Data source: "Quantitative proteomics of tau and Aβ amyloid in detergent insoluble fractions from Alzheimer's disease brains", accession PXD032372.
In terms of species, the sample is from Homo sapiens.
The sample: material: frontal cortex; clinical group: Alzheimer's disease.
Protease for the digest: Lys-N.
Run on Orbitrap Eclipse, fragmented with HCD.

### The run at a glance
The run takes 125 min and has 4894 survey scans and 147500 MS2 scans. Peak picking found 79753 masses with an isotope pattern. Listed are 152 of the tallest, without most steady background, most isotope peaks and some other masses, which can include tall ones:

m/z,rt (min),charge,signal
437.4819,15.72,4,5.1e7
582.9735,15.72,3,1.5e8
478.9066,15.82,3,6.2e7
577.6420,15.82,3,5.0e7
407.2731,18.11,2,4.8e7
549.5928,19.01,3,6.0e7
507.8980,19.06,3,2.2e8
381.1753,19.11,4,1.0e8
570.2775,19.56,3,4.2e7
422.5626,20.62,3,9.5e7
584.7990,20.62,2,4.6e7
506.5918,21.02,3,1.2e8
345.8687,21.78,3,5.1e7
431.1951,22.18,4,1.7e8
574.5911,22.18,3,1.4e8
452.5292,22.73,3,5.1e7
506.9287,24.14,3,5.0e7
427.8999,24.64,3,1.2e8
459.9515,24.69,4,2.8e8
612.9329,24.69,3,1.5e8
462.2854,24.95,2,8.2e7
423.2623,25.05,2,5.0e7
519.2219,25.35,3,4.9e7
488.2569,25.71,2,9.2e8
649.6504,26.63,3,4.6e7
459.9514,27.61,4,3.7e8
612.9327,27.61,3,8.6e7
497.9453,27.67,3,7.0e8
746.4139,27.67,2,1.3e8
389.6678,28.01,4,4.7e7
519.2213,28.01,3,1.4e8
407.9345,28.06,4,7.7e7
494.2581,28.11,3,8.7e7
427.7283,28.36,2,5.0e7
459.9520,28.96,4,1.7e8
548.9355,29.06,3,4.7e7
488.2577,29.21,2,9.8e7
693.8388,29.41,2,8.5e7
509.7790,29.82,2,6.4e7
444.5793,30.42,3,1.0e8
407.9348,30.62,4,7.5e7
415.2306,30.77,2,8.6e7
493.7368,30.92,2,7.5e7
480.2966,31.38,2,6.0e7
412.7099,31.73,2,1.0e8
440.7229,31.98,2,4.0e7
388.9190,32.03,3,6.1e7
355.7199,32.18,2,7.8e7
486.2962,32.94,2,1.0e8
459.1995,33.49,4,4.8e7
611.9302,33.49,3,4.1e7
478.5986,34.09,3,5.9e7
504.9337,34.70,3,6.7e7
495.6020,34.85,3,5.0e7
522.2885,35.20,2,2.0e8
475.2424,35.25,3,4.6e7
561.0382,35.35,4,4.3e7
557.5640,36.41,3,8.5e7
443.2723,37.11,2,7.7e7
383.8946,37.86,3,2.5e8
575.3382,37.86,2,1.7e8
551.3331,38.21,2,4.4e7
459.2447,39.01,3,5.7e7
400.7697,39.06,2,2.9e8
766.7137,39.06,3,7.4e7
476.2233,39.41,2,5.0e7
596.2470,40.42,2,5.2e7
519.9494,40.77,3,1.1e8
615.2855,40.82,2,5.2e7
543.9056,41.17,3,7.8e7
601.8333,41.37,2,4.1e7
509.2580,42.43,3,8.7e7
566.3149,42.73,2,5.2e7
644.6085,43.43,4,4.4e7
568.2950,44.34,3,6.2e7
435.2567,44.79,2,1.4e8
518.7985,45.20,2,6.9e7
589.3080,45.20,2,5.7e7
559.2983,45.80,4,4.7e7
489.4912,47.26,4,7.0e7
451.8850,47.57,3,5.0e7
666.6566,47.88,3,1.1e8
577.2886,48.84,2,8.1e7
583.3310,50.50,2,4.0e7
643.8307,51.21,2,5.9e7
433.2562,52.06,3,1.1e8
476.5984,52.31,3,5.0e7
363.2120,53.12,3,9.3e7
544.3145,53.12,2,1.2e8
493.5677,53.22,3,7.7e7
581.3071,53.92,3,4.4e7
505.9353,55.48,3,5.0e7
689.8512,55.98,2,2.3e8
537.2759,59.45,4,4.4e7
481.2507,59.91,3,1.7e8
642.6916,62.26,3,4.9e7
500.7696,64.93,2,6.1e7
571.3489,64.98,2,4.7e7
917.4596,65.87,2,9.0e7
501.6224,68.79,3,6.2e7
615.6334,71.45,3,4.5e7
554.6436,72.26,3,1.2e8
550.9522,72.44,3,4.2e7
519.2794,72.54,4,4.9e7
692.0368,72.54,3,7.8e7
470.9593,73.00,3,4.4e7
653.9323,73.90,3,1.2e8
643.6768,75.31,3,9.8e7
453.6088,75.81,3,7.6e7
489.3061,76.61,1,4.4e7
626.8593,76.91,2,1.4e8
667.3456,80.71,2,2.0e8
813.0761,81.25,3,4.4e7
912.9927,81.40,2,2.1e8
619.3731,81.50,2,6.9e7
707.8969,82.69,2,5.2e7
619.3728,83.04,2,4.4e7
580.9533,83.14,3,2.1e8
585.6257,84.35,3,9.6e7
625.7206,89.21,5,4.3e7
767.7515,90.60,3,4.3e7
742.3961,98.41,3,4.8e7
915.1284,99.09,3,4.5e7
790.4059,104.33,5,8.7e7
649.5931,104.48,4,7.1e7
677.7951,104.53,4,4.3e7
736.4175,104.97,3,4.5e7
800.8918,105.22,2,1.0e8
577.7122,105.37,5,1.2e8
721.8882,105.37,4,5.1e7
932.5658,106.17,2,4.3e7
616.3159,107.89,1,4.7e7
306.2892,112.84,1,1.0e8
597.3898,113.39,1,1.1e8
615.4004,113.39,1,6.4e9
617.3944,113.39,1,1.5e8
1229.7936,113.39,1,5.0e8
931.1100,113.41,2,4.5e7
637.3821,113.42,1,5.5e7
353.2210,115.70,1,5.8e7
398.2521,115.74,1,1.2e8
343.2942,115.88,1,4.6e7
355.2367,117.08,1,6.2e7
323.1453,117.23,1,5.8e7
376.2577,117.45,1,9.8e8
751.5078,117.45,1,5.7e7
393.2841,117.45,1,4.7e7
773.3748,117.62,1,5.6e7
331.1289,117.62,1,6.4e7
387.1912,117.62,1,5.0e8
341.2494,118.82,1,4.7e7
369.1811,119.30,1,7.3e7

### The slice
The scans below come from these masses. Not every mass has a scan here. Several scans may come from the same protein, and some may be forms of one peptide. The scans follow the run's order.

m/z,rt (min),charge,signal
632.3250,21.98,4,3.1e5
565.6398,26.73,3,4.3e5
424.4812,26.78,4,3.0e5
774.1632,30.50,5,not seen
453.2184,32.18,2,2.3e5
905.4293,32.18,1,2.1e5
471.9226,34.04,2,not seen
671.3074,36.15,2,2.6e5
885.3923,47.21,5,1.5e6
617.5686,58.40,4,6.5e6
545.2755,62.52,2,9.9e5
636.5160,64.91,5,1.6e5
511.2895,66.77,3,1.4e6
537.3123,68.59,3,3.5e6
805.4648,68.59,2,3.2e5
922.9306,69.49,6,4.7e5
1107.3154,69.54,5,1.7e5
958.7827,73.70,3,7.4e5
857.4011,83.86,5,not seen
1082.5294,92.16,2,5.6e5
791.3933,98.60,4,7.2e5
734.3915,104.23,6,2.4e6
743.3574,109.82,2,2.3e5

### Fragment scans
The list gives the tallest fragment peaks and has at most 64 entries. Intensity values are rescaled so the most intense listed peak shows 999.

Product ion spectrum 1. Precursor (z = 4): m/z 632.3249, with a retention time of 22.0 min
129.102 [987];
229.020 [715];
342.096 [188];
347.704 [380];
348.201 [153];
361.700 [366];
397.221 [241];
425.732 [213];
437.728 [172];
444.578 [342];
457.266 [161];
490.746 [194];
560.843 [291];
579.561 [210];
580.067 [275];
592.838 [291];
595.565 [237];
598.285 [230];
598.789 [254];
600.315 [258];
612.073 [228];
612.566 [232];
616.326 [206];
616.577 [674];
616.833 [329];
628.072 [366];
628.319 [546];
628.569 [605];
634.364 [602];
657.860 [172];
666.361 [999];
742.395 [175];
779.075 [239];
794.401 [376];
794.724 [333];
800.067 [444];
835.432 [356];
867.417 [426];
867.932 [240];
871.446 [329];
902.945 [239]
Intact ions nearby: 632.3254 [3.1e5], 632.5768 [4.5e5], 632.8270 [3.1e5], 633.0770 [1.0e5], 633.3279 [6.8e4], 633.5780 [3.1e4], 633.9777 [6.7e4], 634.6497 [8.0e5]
Call: KTVQQHAGETDPVTTM(+15.99)RAVRRE
Assignment confidence: low
Source protein: Hydroxyacylglutathione hydrolase, mitochondrial (HAGH, Q16775), if the peptide is right
Fragment matches: b6(2+) = 361.700, b7(2+) = 397.221, b8(2+) = 425.732, y11(3+) = 444.578, b11(2+) = 598.285, b11(2+) 13C = 598.789, precursor-CH4SO(4+) = 616.326, precursor-NH3(4+) = 628.072, precursor-NH3(4+) 13C = 628.319, precursor-NH3(4+) 13C2 = 628.569, y11-CH4SO(2+) = 634.364, y11-NH3(2+) = 657.860, y11(2+) = 666.361, y21(3+) = 800.067, y15-CH4SO(2+) = 835.432, y15(2+) = 867.417, y16(2+) = 902.945

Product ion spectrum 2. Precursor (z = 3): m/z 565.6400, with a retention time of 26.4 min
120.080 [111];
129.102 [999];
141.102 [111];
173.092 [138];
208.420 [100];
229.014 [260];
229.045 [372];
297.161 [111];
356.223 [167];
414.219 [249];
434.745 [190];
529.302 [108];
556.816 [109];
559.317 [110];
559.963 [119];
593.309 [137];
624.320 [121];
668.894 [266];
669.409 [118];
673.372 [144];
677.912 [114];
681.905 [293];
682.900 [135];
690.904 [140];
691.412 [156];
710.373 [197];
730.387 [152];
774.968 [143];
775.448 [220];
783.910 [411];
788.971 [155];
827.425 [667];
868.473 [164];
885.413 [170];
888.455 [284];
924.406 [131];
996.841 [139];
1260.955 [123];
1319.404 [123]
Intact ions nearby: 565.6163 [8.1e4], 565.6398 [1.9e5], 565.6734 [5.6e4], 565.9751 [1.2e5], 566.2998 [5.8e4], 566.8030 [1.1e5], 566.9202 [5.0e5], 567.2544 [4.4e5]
Call: KFARHVEPGNAAIRE
Assignment confidence: fairly high
Source protein: Hydroxyacylglutathione hydrolase, mitochondrial (HAGH, Q16775)
Fragment matches: imm. F = 120.080, y8(2+) = 414.219, b7(2+) = 434.745, y5 = 559.317, precursor-NH3(3+) = 559.963, y6 = 673.372, y13(2+) = 710.373, y7 = 730.387, y14(2+) = 783.910, y8 = 827.425, b7 = 868.473

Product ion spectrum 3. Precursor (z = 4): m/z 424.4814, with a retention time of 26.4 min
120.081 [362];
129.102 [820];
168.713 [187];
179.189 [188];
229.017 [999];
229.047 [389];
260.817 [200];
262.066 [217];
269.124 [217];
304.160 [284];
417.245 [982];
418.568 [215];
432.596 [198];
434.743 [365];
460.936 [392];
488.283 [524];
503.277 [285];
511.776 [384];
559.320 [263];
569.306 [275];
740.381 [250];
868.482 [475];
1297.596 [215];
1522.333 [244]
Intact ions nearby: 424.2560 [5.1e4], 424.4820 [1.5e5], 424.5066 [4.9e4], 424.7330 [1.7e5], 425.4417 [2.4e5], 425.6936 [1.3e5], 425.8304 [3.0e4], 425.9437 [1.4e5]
Same neutral mass as scan 2, in a different charge state and at about the same time. Recurring here: that scan's b7, b7(2+) and y5.
Call: KFARHVEPGNAAIRE
Assignment confidence: fairly high
Source protein: Hydroxyacylglutathione hydrolase, mitochondrial (HAGH, Q16775)
Fragment matches: imm. F = 120.081, PGN internal = 269.124, y2 = 304.160, y3 = 417.245, b7(2+) = 434.743, y4 = 488.283, b9(2+) = 511.776, y5 = 559.320, b7 = 868.482

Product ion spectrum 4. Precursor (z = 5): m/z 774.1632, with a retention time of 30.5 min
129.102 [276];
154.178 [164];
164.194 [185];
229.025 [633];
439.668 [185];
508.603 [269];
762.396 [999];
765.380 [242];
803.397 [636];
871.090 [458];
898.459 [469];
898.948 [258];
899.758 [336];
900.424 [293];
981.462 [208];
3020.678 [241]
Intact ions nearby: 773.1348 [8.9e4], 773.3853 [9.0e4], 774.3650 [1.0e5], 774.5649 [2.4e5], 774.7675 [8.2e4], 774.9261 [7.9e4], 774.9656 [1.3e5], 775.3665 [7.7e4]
Call: not identified

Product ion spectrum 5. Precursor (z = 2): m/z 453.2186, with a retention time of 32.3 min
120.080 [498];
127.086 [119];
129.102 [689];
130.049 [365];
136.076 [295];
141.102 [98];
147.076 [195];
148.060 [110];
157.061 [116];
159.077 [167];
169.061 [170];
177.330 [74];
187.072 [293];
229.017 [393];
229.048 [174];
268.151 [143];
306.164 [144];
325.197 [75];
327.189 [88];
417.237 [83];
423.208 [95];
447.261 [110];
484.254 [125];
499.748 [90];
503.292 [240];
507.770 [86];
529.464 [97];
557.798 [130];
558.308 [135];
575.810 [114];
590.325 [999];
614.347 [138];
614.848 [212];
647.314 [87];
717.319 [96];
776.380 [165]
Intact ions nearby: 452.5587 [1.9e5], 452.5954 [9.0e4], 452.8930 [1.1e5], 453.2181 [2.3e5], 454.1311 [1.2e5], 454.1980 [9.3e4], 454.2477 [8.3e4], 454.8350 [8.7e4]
Call: (+42.01)-SGESARSLG
Assignment confidence: high
Source protein: Glutathione S-transferase omega-1 (GSTO1, P78417)
Fragment matches: b1 = 130.049, a2 = 159.077, b2-H2O = 169.061, b2 = 187.072, y5 = 503.292, y6 = 590.325, b7 = 717.319, y8 = 776.380

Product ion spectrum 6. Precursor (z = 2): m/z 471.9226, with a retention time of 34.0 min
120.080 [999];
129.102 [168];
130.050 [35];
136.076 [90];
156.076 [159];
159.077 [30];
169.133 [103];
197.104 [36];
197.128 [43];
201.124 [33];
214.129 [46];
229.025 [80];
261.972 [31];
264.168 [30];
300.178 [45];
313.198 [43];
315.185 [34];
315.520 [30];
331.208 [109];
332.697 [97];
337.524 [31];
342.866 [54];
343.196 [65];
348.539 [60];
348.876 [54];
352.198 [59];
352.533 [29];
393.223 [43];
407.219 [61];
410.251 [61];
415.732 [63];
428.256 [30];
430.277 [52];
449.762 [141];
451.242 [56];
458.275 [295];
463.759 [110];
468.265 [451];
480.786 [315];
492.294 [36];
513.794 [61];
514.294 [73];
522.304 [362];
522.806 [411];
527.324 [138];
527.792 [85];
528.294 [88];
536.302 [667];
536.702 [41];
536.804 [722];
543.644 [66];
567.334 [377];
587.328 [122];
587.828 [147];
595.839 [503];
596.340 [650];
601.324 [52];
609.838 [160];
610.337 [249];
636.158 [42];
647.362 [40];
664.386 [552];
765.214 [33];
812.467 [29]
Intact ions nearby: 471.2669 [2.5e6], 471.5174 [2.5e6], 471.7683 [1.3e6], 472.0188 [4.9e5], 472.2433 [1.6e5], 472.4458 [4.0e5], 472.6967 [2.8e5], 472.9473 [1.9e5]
Call: no confident match

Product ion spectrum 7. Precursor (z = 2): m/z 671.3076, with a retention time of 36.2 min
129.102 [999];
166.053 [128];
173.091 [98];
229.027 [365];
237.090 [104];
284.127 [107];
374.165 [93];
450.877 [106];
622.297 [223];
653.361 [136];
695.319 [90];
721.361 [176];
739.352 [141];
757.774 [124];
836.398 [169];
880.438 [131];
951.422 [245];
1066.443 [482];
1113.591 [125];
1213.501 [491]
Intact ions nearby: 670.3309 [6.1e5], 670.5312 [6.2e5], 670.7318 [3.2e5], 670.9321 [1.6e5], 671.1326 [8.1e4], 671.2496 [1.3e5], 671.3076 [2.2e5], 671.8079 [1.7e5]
Call: KFDDDVVSRC(+57.02)T
Assignment confidence: high
Source protein: Ubiquitin carboxyl-terminal hydrolase 7 (USP7, Q93009)
Fragment matches: b3-NH3 = 374.165, y5 = 622.297, y6 = 721.361, y7 = 836.398, y8 = 951.422, y9 = 1066.443, y10 = 1213.501

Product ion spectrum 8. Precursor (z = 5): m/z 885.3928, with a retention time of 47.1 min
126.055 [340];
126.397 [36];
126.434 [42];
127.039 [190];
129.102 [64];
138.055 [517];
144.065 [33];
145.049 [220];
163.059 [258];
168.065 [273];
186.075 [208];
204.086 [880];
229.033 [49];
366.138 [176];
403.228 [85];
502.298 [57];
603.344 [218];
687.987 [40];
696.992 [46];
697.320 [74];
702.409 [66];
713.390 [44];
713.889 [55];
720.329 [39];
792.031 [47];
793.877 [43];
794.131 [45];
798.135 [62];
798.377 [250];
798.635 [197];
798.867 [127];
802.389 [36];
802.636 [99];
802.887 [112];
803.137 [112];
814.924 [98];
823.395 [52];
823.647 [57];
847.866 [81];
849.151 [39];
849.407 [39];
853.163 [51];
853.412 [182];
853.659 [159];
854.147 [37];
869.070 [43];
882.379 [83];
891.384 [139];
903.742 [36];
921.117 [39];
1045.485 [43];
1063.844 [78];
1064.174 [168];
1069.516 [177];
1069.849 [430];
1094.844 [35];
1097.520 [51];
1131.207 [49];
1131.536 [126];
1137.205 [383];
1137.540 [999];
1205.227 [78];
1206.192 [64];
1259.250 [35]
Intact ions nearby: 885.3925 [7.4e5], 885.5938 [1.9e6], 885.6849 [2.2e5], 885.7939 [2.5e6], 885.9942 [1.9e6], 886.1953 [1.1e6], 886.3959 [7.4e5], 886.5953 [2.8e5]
Call: KDEGTYTC(+57.02)ALHHSGHSPPISSQN(+1216.42)VTVLRD
Assignment confidence: fairly high
Source protein: Thy-1 membrane glycoprotein (THY1, P04216)
Fragment matches: HexNAc fragment oxonium = 138.055, HexNAc fragment oxonium = 144.065, HexNAc-2H2O oxonium = 168.065, HexNAc-H2O oxonium = 186.075, HexNAc oxonium = 204.086, HexHexNAc oxonium = 366.138, y3 = 403.228, y4 = 502.298, y5 = 603.344, b19(3+) = 696.992, b19(3+) 13C = 697.320, y6 = 702.409, y13(2+) = 713.390, y13(2+) 13C = 713.889, Y0(4+) = 802.389, Y0(4+) 13C = 802.636, Y0(4+) 13C2 = 802.887, Y0(4+) 13C3 = 803.137, b15(2+) = 847.866, Y1(4+) = 853.163, Y1(4+) 13C = 853.412, Y1(4+) 13C2 = 853.659, b16-H2O(2+) = 882.379, b16(2+) = 891.384, Y0(3+) = 1069.516, Y0(3+) 13C = 1069.849, Y1(3+) = 1137.205, Y1(3+) 13C = 1137.540

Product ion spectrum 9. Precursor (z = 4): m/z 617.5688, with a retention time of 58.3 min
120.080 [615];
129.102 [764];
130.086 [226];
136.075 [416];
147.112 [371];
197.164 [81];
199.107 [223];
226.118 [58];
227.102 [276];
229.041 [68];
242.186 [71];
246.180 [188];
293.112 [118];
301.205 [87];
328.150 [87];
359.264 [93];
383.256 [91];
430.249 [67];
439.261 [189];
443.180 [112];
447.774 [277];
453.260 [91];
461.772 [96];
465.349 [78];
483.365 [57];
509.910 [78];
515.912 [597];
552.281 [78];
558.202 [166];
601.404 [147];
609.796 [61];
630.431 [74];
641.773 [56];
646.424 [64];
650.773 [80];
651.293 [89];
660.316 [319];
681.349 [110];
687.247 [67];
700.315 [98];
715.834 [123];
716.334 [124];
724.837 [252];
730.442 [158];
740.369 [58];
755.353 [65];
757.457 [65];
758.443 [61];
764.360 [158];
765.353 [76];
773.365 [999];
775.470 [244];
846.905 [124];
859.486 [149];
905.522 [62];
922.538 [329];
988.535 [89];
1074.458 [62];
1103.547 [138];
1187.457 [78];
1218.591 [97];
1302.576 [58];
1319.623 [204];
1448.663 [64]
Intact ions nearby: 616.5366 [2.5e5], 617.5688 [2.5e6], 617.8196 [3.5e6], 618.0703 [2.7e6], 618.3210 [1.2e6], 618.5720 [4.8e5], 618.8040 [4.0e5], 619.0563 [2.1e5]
Call: unidentified

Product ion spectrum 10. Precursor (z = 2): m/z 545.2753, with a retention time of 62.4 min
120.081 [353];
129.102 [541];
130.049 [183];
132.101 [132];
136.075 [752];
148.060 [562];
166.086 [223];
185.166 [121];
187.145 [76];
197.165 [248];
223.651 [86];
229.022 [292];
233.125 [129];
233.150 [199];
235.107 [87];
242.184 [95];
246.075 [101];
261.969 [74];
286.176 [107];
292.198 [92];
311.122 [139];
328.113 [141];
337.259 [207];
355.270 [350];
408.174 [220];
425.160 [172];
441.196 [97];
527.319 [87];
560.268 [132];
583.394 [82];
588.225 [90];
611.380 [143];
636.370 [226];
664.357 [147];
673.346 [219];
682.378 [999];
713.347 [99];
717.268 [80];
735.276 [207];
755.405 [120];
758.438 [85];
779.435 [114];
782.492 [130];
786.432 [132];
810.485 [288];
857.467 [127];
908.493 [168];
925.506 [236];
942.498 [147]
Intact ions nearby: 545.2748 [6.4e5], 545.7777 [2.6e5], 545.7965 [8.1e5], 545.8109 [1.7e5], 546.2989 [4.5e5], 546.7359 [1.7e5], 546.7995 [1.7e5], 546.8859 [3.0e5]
Call: KLLPDDPYE
Assignment confidence: high
Source protein: Glutathione S-transferase omega-1 (GSTO1, P78417)
Fragment matches: y1-H2O = 130.049, imm. Y = 136.075, y1 = 148.060, b2 = 242.184, y2 = 311.122, PDD internal = 328.113, b3-H2O = 337.259, b3 = 355.270, y3 = 408.174, LPDD internal = 441.196, PDDPY internal = 588.225, b6-H2O = 664.357, b6 = 682.378, y6-H2O = 717.268, y6 = 735.276, b7 = 779.435, b8 = 942.498
Further peaks fit a co-eluting peptide: KSSEQILATL, charge 2, m/z 545.31; its peaks: y1 = 132.101, y2 = 233.150, b5 = 560.268, b6 = 673.346, b7 = 786.432, b8 = 857.467

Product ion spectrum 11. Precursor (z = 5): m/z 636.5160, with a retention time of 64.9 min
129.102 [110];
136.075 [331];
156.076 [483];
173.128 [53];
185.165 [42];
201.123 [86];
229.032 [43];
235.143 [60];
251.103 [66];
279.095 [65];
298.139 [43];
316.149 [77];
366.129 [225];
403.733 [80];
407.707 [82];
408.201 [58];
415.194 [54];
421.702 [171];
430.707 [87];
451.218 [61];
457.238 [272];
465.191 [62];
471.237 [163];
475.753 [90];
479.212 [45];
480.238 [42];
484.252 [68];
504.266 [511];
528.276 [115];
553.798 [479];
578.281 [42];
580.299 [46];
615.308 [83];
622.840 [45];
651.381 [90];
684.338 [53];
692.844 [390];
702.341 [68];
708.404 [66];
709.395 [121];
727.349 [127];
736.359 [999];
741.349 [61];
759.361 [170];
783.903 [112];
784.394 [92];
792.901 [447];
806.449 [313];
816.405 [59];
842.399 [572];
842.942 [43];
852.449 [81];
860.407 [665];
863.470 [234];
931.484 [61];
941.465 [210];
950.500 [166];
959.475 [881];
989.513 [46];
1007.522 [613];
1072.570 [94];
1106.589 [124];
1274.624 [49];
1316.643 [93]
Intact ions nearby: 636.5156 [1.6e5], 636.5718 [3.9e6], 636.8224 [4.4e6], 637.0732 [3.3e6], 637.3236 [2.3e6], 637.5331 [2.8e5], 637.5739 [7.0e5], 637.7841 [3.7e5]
Call: KYSIGEPTVPSTLAEEFTYNPFM(+15.99)RVRE isolated at M+1
Assignment confidence: very low
Source protein: Hydroxyacylglutathione hydrolase, mitochondrial (HAGH, Q16775), if the peptide is right
Fragment matches: imm. Y = 136.075, y7(2+) = 475.753, b10-NH3(2+) = 528.276, b16-H2O(2+) = 842.942, y7 = 950.500, y15(2+) = 959.475, b10 = 1072.570

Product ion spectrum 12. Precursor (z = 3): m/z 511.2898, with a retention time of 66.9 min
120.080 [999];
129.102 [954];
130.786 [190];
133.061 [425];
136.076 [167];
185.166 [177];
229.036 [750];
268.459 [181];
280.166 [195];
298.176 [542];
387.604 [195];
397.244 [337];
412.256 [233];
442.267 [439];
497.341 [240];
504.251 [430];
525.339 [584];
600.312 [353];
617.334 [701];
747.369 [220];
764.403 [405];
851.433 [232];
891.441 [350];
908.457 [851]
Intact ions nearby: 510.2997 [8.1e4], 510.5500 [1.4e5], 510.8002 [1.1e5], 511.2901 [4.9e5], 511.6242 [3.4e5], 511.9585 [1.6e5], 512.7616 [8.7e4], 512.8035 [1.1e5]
Call: KVPSLVGSFIRSQN
Assignment confidence: high
Source protein: Glutathione S-transferase omega-1 (GSTO1, P78417)
Fragment matches: imm. F = 120.080, y1 = 133.061, PSL-H2O internal = 280.166, PSL internal = 298.176, VPSL internal = 397.244, b4 = 412.256, a5 = 497.341, y4 = 504.251, b5 = 525.339, y5-NH3 = 600.312, y5 = 617.334, y6 = 764.403, y7 = 851.433, y8 = 908.457

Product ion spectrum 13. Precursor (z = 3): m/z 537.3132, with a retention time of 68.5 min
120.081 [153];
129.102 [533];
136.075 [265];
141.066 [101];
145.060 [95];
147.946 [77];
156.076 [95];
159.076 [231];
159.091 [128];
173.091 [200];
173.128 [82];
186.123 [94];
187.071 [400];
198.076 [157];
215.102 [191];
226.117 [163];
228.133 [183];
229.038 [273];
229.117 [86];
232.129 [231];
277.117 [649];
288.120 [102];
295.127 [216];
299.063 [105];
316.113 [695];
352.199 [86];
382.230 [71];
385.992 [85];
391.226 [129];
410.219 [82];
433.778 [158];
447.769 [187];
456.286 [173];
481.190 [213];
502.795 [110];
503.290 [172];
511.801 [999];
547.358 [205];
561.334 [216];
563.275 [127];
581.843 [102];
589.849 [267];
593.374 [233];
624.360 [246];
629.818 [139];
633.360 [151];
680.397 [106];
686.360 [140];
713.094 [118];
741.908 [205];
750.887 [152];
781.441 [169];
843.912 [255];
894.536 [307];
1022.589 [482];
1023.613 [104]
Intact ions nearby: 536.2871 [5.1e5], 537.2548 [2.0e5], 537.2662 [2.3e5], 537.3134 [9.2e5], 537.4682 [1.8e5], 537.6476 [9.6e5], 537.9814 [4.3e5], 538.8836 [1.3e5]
Call: KITHLSTLQVGSLNV
Assignment confidence: high
Source protein: Hydroxyacylglutathione hydrolase, mitochondrial (HAGH, Q16775)
Fragment matches: y2-NH3 = 215.102, y2 = 232.129, b7-H2O(2+) = 382.230, b7(2+) = 391.226, b8(2+) = 447.769, b9-H2O(2+) = 502.795, b9-NH3(2+) = 503.290, b9(2+) = 511.801, b10(2+) = 561.334, b11(2+) = 589.849, b5 = 593.374, b12-H2O(2+) = 624.360, b12(2+) = 633.360, b6 = 680.397, b7 = 781.441, b8 = 894.536, b9 = 1022.589

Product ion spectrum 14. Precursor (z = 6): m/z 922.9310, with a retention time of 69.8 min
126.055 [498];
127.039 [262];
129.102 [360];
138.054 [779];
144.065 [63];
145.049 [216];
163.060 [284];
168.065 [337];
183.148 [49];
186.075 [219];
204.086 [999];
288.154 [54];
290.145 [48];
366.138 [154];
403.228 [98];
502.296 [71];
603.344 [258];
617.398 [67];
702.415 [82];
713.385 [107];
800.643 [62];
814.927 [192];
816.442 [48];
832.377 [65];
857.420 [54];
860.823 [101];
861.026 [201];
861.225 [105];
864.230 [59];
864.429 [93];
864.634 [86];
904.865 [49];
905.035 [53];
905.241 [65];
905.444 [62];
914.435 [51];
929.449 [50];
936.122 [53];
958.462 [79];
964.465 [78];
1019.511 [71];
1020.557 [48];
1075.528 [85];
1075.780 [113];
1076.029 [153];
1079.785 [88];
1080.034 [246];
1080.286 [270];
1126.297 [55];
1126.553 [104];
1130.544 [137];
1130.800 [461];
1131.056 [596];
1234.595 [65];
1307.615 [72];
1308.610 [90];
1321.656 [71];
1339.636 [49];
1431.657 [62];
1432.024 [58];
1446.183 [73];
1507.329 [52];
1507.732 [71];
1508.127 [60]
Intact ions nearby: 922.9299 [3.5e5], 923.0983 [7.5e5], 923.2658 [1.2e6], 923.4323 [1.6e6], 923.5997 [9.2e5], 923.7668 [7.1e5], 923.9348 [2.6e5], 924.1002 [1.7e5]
Call: KVLYLSAFTSKDEGTYTC(+57.02)ALHHSGHSPPISSQN(+1216.42)VTVLRD
Assignment confidence: fairly high
Source protein: Thy-1 membrane glycoprotein (THY1, P04216)
Fragment matches: HexNAc fragment oxonium = 138.054, HexNAc fragment oxonium = 144.065, HexNAc-2H2O oxonium = 168.065, HexNAc-H2O oxonium = 186.075, HexNAc oxonium = 204.086, ISS internal = 288.154, y2 = 290.145, HexHexNAc oxonium = 366.138, y3 = 403.228, y4 = 502.296, y5 = 603.344, b5 = 617.398, y6 = 702.415, y13(2+) = 713.385, b26(3+) = 964.465, Y0(4+) = 1079.785, Y0(4+) 13C = 1080.034, Y0(4+) 13C2 = 1080.286, Y1(4+) = 1130.544, Y1(4+) 13C = 1130.800, Y1(4+) 13C2 = 1131.056, b26(2+) = 1446.183

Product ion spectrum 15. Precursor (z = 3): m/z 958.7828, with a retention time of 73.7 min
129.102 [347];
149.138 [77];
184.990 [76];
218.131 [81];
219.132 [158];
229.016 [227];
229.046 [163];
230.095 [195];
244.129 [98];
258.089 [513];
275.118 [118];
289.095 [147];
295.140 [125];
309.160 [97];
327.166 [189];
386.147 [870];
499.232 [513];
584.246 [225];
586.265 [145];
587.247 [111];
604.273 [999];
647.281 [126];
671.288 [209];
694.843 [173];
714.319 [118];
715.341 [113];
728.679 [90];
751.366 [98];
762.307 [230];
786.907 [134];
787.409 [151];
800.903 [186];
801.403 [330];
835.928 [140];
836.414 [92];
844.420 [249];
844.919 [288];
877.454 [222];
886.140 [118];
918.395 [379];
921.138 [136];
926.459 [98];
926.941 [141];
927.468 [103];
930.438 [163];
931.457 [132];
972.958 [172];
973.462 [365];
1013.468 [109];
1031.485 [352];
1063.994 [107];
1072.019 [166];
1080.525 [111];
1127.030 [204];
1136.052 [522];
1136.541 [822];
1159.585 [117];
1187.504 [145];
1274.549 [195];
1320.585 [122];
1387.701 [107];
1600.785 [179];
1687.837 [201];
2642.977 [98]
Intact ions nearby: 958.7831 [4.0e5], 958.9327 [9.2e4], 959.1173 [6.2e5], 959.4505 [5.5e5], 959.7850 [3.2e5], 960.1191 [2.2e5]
Call: KDC(+57.02)GSVDGVIKEVNVSPC(+57.02)PTQPC(+57.02)QLS
Assignment confidence: high
Source protein: NPC intracellular cholesterol transporter 2 (NPC2, P61916)
Fragment matches: y2 = 219.132, PC(+57.02)-CO internal = 230.095, b2 = 244.129, PC(+57.02) internal = 258.089, C(+57.02)Q internal = 289.095, PTQ internal = 327.166, b3-H2O = 386.147, PC(+57.02)QL internal = 499.232, PC(+57.02)PTQ internal = 584.246, y5-H2O = 586.265, y5-NH3 = 587.247, y5 = 604.273, b6 = 647.281, y6-H2O = 714.319, b14(2+) = 751.366, b7 = 762.307, b15(2+) = 800.903, b15(2+) 13C = 801.403, b16(2+) = 844.420, b16(2+) 13C = 844.919, b9 = 918.395, y8 = 930.438, b18(2+) = 972.958, b18(2+) 13C = 973.462, b10-H2O = 1013.468, b10 = 1031.485, b20(2+) = 1072.019, b21-H2O(2+) = 1127.030, b21(2+) = 1136.052, b11 = 1159.585, y10 = 1187.504, y11 = 1274.549, b13 = 1387.701, b15 = 1600.785, b16 = 1687.837

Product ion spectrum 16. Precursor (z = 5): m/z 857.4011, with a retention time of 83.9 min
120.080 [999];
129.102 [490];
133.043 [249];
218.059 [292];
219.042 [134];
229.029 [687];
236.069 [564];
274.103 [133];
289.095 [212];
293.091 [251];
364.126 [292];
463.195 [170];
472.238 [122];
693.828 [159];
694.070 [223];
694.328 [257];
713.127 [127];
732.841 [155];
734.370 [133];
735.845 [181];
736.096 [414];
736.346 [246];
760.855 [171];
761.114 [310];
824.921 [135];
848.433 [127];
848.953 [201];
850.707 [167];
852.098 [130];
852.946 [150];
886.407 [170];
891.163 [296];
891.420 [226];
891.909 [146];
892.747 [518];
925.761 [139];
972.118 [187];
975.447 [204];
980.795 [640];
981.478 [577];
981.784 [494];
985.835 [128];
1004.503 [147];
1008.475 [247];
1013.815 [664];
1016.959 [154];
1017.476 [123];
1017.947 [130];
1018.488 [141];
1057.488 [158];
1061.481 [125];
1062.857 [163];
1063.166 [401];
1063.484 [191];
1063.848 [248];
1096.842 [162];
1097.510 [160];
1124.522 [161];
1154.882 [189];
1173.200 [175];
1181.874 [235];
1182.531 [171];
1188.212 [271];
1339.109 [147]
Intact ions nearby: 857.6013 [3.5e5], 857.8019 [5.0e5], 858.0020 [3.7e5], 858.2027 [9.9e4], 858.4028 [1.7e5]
Call: KC(+57.02)LATPC(+57.02)HTSGHIC(+57.02)YFVSKPGGSEPPAVFTGDTLFVAGC(+57.02)G
Assignment confidence: low
Source protein: Hydroxyacylglutathione hydrolase, mitochondrial (HAGH, Q16775), if the peptide is right
Fragment matches: imm. F = 120.080, imm. C(cam) = 133.043, y2-H2O = 218.059, y2 = 236.069, GSE internal = 274.103, AGC(+57.02) internal = 289.095, y3 = 293.091, y4 = 364.126, y5 = 463.195, b27(3+) = 980.795, b28(3+) = 1013.815, b17(2+) = 1016.959, b19(2+) = 1124.522

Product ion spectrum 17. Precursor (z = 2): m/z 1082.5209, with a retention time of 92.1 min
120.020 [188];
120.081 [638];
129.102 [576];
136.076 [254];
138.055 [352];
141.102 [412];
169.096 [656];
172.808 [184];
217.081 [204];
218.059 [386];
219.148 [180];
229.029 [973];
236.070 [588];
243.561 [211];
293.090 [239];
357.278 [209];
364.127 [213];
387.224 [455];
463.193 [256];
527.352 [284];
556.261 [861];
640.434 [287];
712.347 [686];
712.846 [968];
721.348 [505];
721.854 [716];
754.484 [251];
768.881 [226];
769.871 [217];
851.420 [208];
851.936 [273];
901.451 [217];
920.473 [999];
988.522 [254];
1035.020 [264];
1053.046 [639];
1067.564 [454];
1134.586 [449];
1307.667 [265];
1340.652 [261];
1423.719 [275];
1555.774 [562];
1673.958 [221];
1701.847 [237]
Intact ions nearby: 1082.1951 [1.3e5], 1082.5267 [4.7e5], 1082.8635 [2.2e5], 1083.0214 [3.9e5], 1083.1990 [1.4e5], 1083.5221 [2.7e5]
Call: KPGGSEPPAVFTGDTLFVAGC(+57.02)G
Assignment confidence: fairly high
Source protein: Hydroxyacylglutathione hydrolase, mitochondrial (HAGH, Q16775)
Fragment matches: imm. F = 120.081, PA-CO internal = 141.102, PA internal = 169.096, SE internal = 217.081, y2-H2O = 218.059, y2 = 236.070, y3 = 293.090, y4 = 364.127, y5 = 463.193, b6 = 556.261, b15-H2O(2+) = 712.347, b15-NH3(2+) = 712.846, b15(2+) = 721.348, b15(2+) 13C = 721.854, b16-H2O(2+) = 768.881, b17(2+) = 851.420, b10 = 920.473, b11 = 1067.564, b14 = 1340.652, b17 = 1701.847

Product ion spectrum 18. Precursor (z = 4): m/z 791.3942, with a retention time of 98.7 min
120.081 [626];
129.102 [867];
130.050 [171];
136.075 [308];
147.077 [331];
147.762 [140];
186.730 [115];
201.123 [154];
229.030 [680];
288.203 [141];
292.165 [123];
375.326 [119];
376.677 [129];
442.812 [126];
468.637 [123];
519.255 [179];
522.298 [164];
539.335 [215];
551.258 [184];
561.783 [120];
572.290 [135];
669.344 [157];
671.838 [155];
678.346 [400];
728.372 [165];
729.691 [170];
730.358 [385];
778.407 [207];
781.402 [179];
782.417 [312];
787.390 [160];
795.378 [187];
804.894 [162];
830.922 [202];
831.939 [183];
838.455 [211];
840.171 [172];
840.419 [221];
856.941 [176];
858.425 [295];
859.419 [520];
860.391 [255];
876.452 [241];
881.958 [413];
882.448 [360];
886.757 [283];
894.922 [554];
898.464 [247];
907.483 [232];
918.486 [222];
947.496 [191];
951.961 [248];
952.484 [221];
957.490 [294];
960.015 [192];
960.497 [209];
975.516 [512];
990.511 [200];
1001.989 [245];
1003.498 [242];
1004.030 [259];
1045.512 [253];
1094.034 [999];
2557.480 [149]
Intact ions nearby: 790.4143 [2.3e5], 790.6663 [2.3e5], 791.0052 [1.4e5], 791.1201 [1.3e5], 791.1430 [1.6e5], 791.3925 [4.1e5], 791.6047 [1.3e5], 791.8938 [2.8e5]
Call: KYSIGEPTVPSTLAEEFTYNPFMRVRE isolated at M+1
Assignment confidence: fairly high
Source protein: Hydroxyacylglutathione hydrolase, mitochondrial (HAGH, Q16775)
Fragment matches: imm. F = 120.081, y1-H2O = 130.050, imm. Y = 136.075, b2 = 292.165, b6 = 678.346, y18(3+) = 729.691, y11(2+) = 730.358, b15-H2O(2+) = 778.407, b8-H2O = 858.425, y13(2+) = 859.419, b8 = 876.452, y14(2+) = 894.922, y25(3+) = 957.490, b9 = 975.516, y16(2+) = 1001.989, y17(2+) = 1045.512, y18(2+) = 1094.034

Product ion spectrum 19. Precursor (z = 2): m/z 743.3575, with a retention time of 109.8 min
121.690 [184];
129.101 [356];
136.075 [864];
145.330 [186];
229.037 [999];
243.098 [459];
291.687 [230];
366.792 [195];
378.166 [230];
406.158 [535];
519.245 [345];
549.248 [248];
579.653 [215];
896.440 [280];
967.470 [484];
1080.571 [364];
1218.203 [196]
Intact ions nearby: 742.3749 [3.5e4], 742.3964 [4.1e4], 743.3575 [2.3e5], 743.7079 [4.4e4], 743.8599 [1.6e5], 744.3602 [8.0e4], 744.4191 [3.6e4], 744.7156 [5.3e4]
Call: (+42.01)-AEYLASIFGTEKD
Assignment confidence: fairly high
Source protein: Splicing factor U2AF 35 kDa subunit (U2AF1, Q01081) (or a close relative)
Fragment matches: imm. Y = 136.075, b2 = 243.098, a3 = 378.166, b3 = 406.158, b4 = 519.245, y5 = 549.248, y8 = 896.440, y9 = 967.470, y10 = 1080.571

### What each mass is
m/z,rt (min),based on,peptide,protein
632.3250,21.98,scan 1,KTVQQHAGETDPVTTM(+15.99)RAVRRE (uncertain),"HAGH, if the peptide is right"
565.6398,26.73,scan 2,KFARHVEPGNAAIRE,HAGH
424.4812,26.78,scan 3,KFARHVEPGNAAIRE,HAGH
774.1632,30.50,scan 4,unknown,-
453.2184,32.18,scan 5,(+42.01)-SGESARSLG,GSTO1
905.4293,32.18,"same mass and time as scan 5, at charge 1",(+42.01)-SGESARSLG,GSTO1
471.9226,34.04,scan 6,unknown,-
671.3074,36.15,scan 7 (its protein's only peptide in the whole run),KFDDDVVSRC(+57.02)T,USP7 (rests on one peptide)
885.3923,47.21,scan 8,KDEGTYTC(+57.02)ALHHSGHSPPISSQN(+1216.42)VTVLRD,THY1
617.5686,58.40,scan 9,unknown,-
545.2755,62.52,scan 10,KLLPDDPYE,GSTO1
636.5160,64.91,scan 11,KYSIGEPTVPSTLAEEFTYNPFM(+15.99)RVRE isolated at M+1 (only a guess),"HAGH, if the peptide is right"
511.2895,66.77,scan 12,KVPSLVGSFIRSQN,GSTO1
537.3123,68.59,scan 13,KITHLSTLQVGSLNV,HAGH
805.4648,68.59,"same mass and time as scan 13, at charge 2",KITHLSTLQVGSLNV,HAGH
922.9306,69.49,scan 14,KVLYLSAFTSKDEGTYTC(+57.02)ALHHSGHSPPISSQN(+1216.42)VTVLRD,THY1
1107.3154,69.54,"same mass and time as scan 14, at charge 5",KVLYLSAFTSKDEGTYTC(+57.02)ALHHSGHSPPISSQN(+1216.42)VTVLRD,THY1
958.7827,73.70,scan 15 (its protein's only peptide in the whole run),KDC(+57.02)GSVDGVIKEVNVSPC(+57.02)PTQPC(+57.02)QLS,NPC2 (rests on one peptide)
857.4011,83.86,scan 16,KC(+57.02)LATPC(+57.02)HTSGHIC(+57.02)YFVSKPGGSEPPAVFTGDTLFVAGC(+57.02)G (uncertain),"HAGH, if the peptide is right"
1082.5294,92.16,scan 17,KPGGSEPPAVFTGDTLFVAGC(+57.02)G,HAGH
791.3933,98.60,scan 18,KYSIGEPTVPSTLAEEFTYNPFMRVRE isolated at M+1,HAGH
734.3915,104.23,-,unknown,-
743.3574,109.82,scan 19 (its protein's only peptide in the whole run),(+42.01)-AEYLASIFGTEKD,U2AF1 (or a close relative) (rests on one peptide)

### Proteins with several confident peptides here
- Scans 2, 3, 13, 17 and 18: 4 peptides of Hydroxyacylglutathione hydrolase, mitochondrial (HAGH, Q16775). These scans cover residues 136-150, 169-190, 229-243 and 251-277 of its 308 residues. Scans 1, 11 and 16 may belong here too.
- Scans 5, 10 and 12: 3 peptides of Glutathione S-transferase omega-1 (GSTO1, P78417). These scans cover residues 2-10, 101-109 and 122-135 of its 241 residues.
- Scans 8 and 14: 2 peptides of Thy-1 membrane glycoprotein (THY1, P04216). These scans cover residues 87-125 of its 161 residues.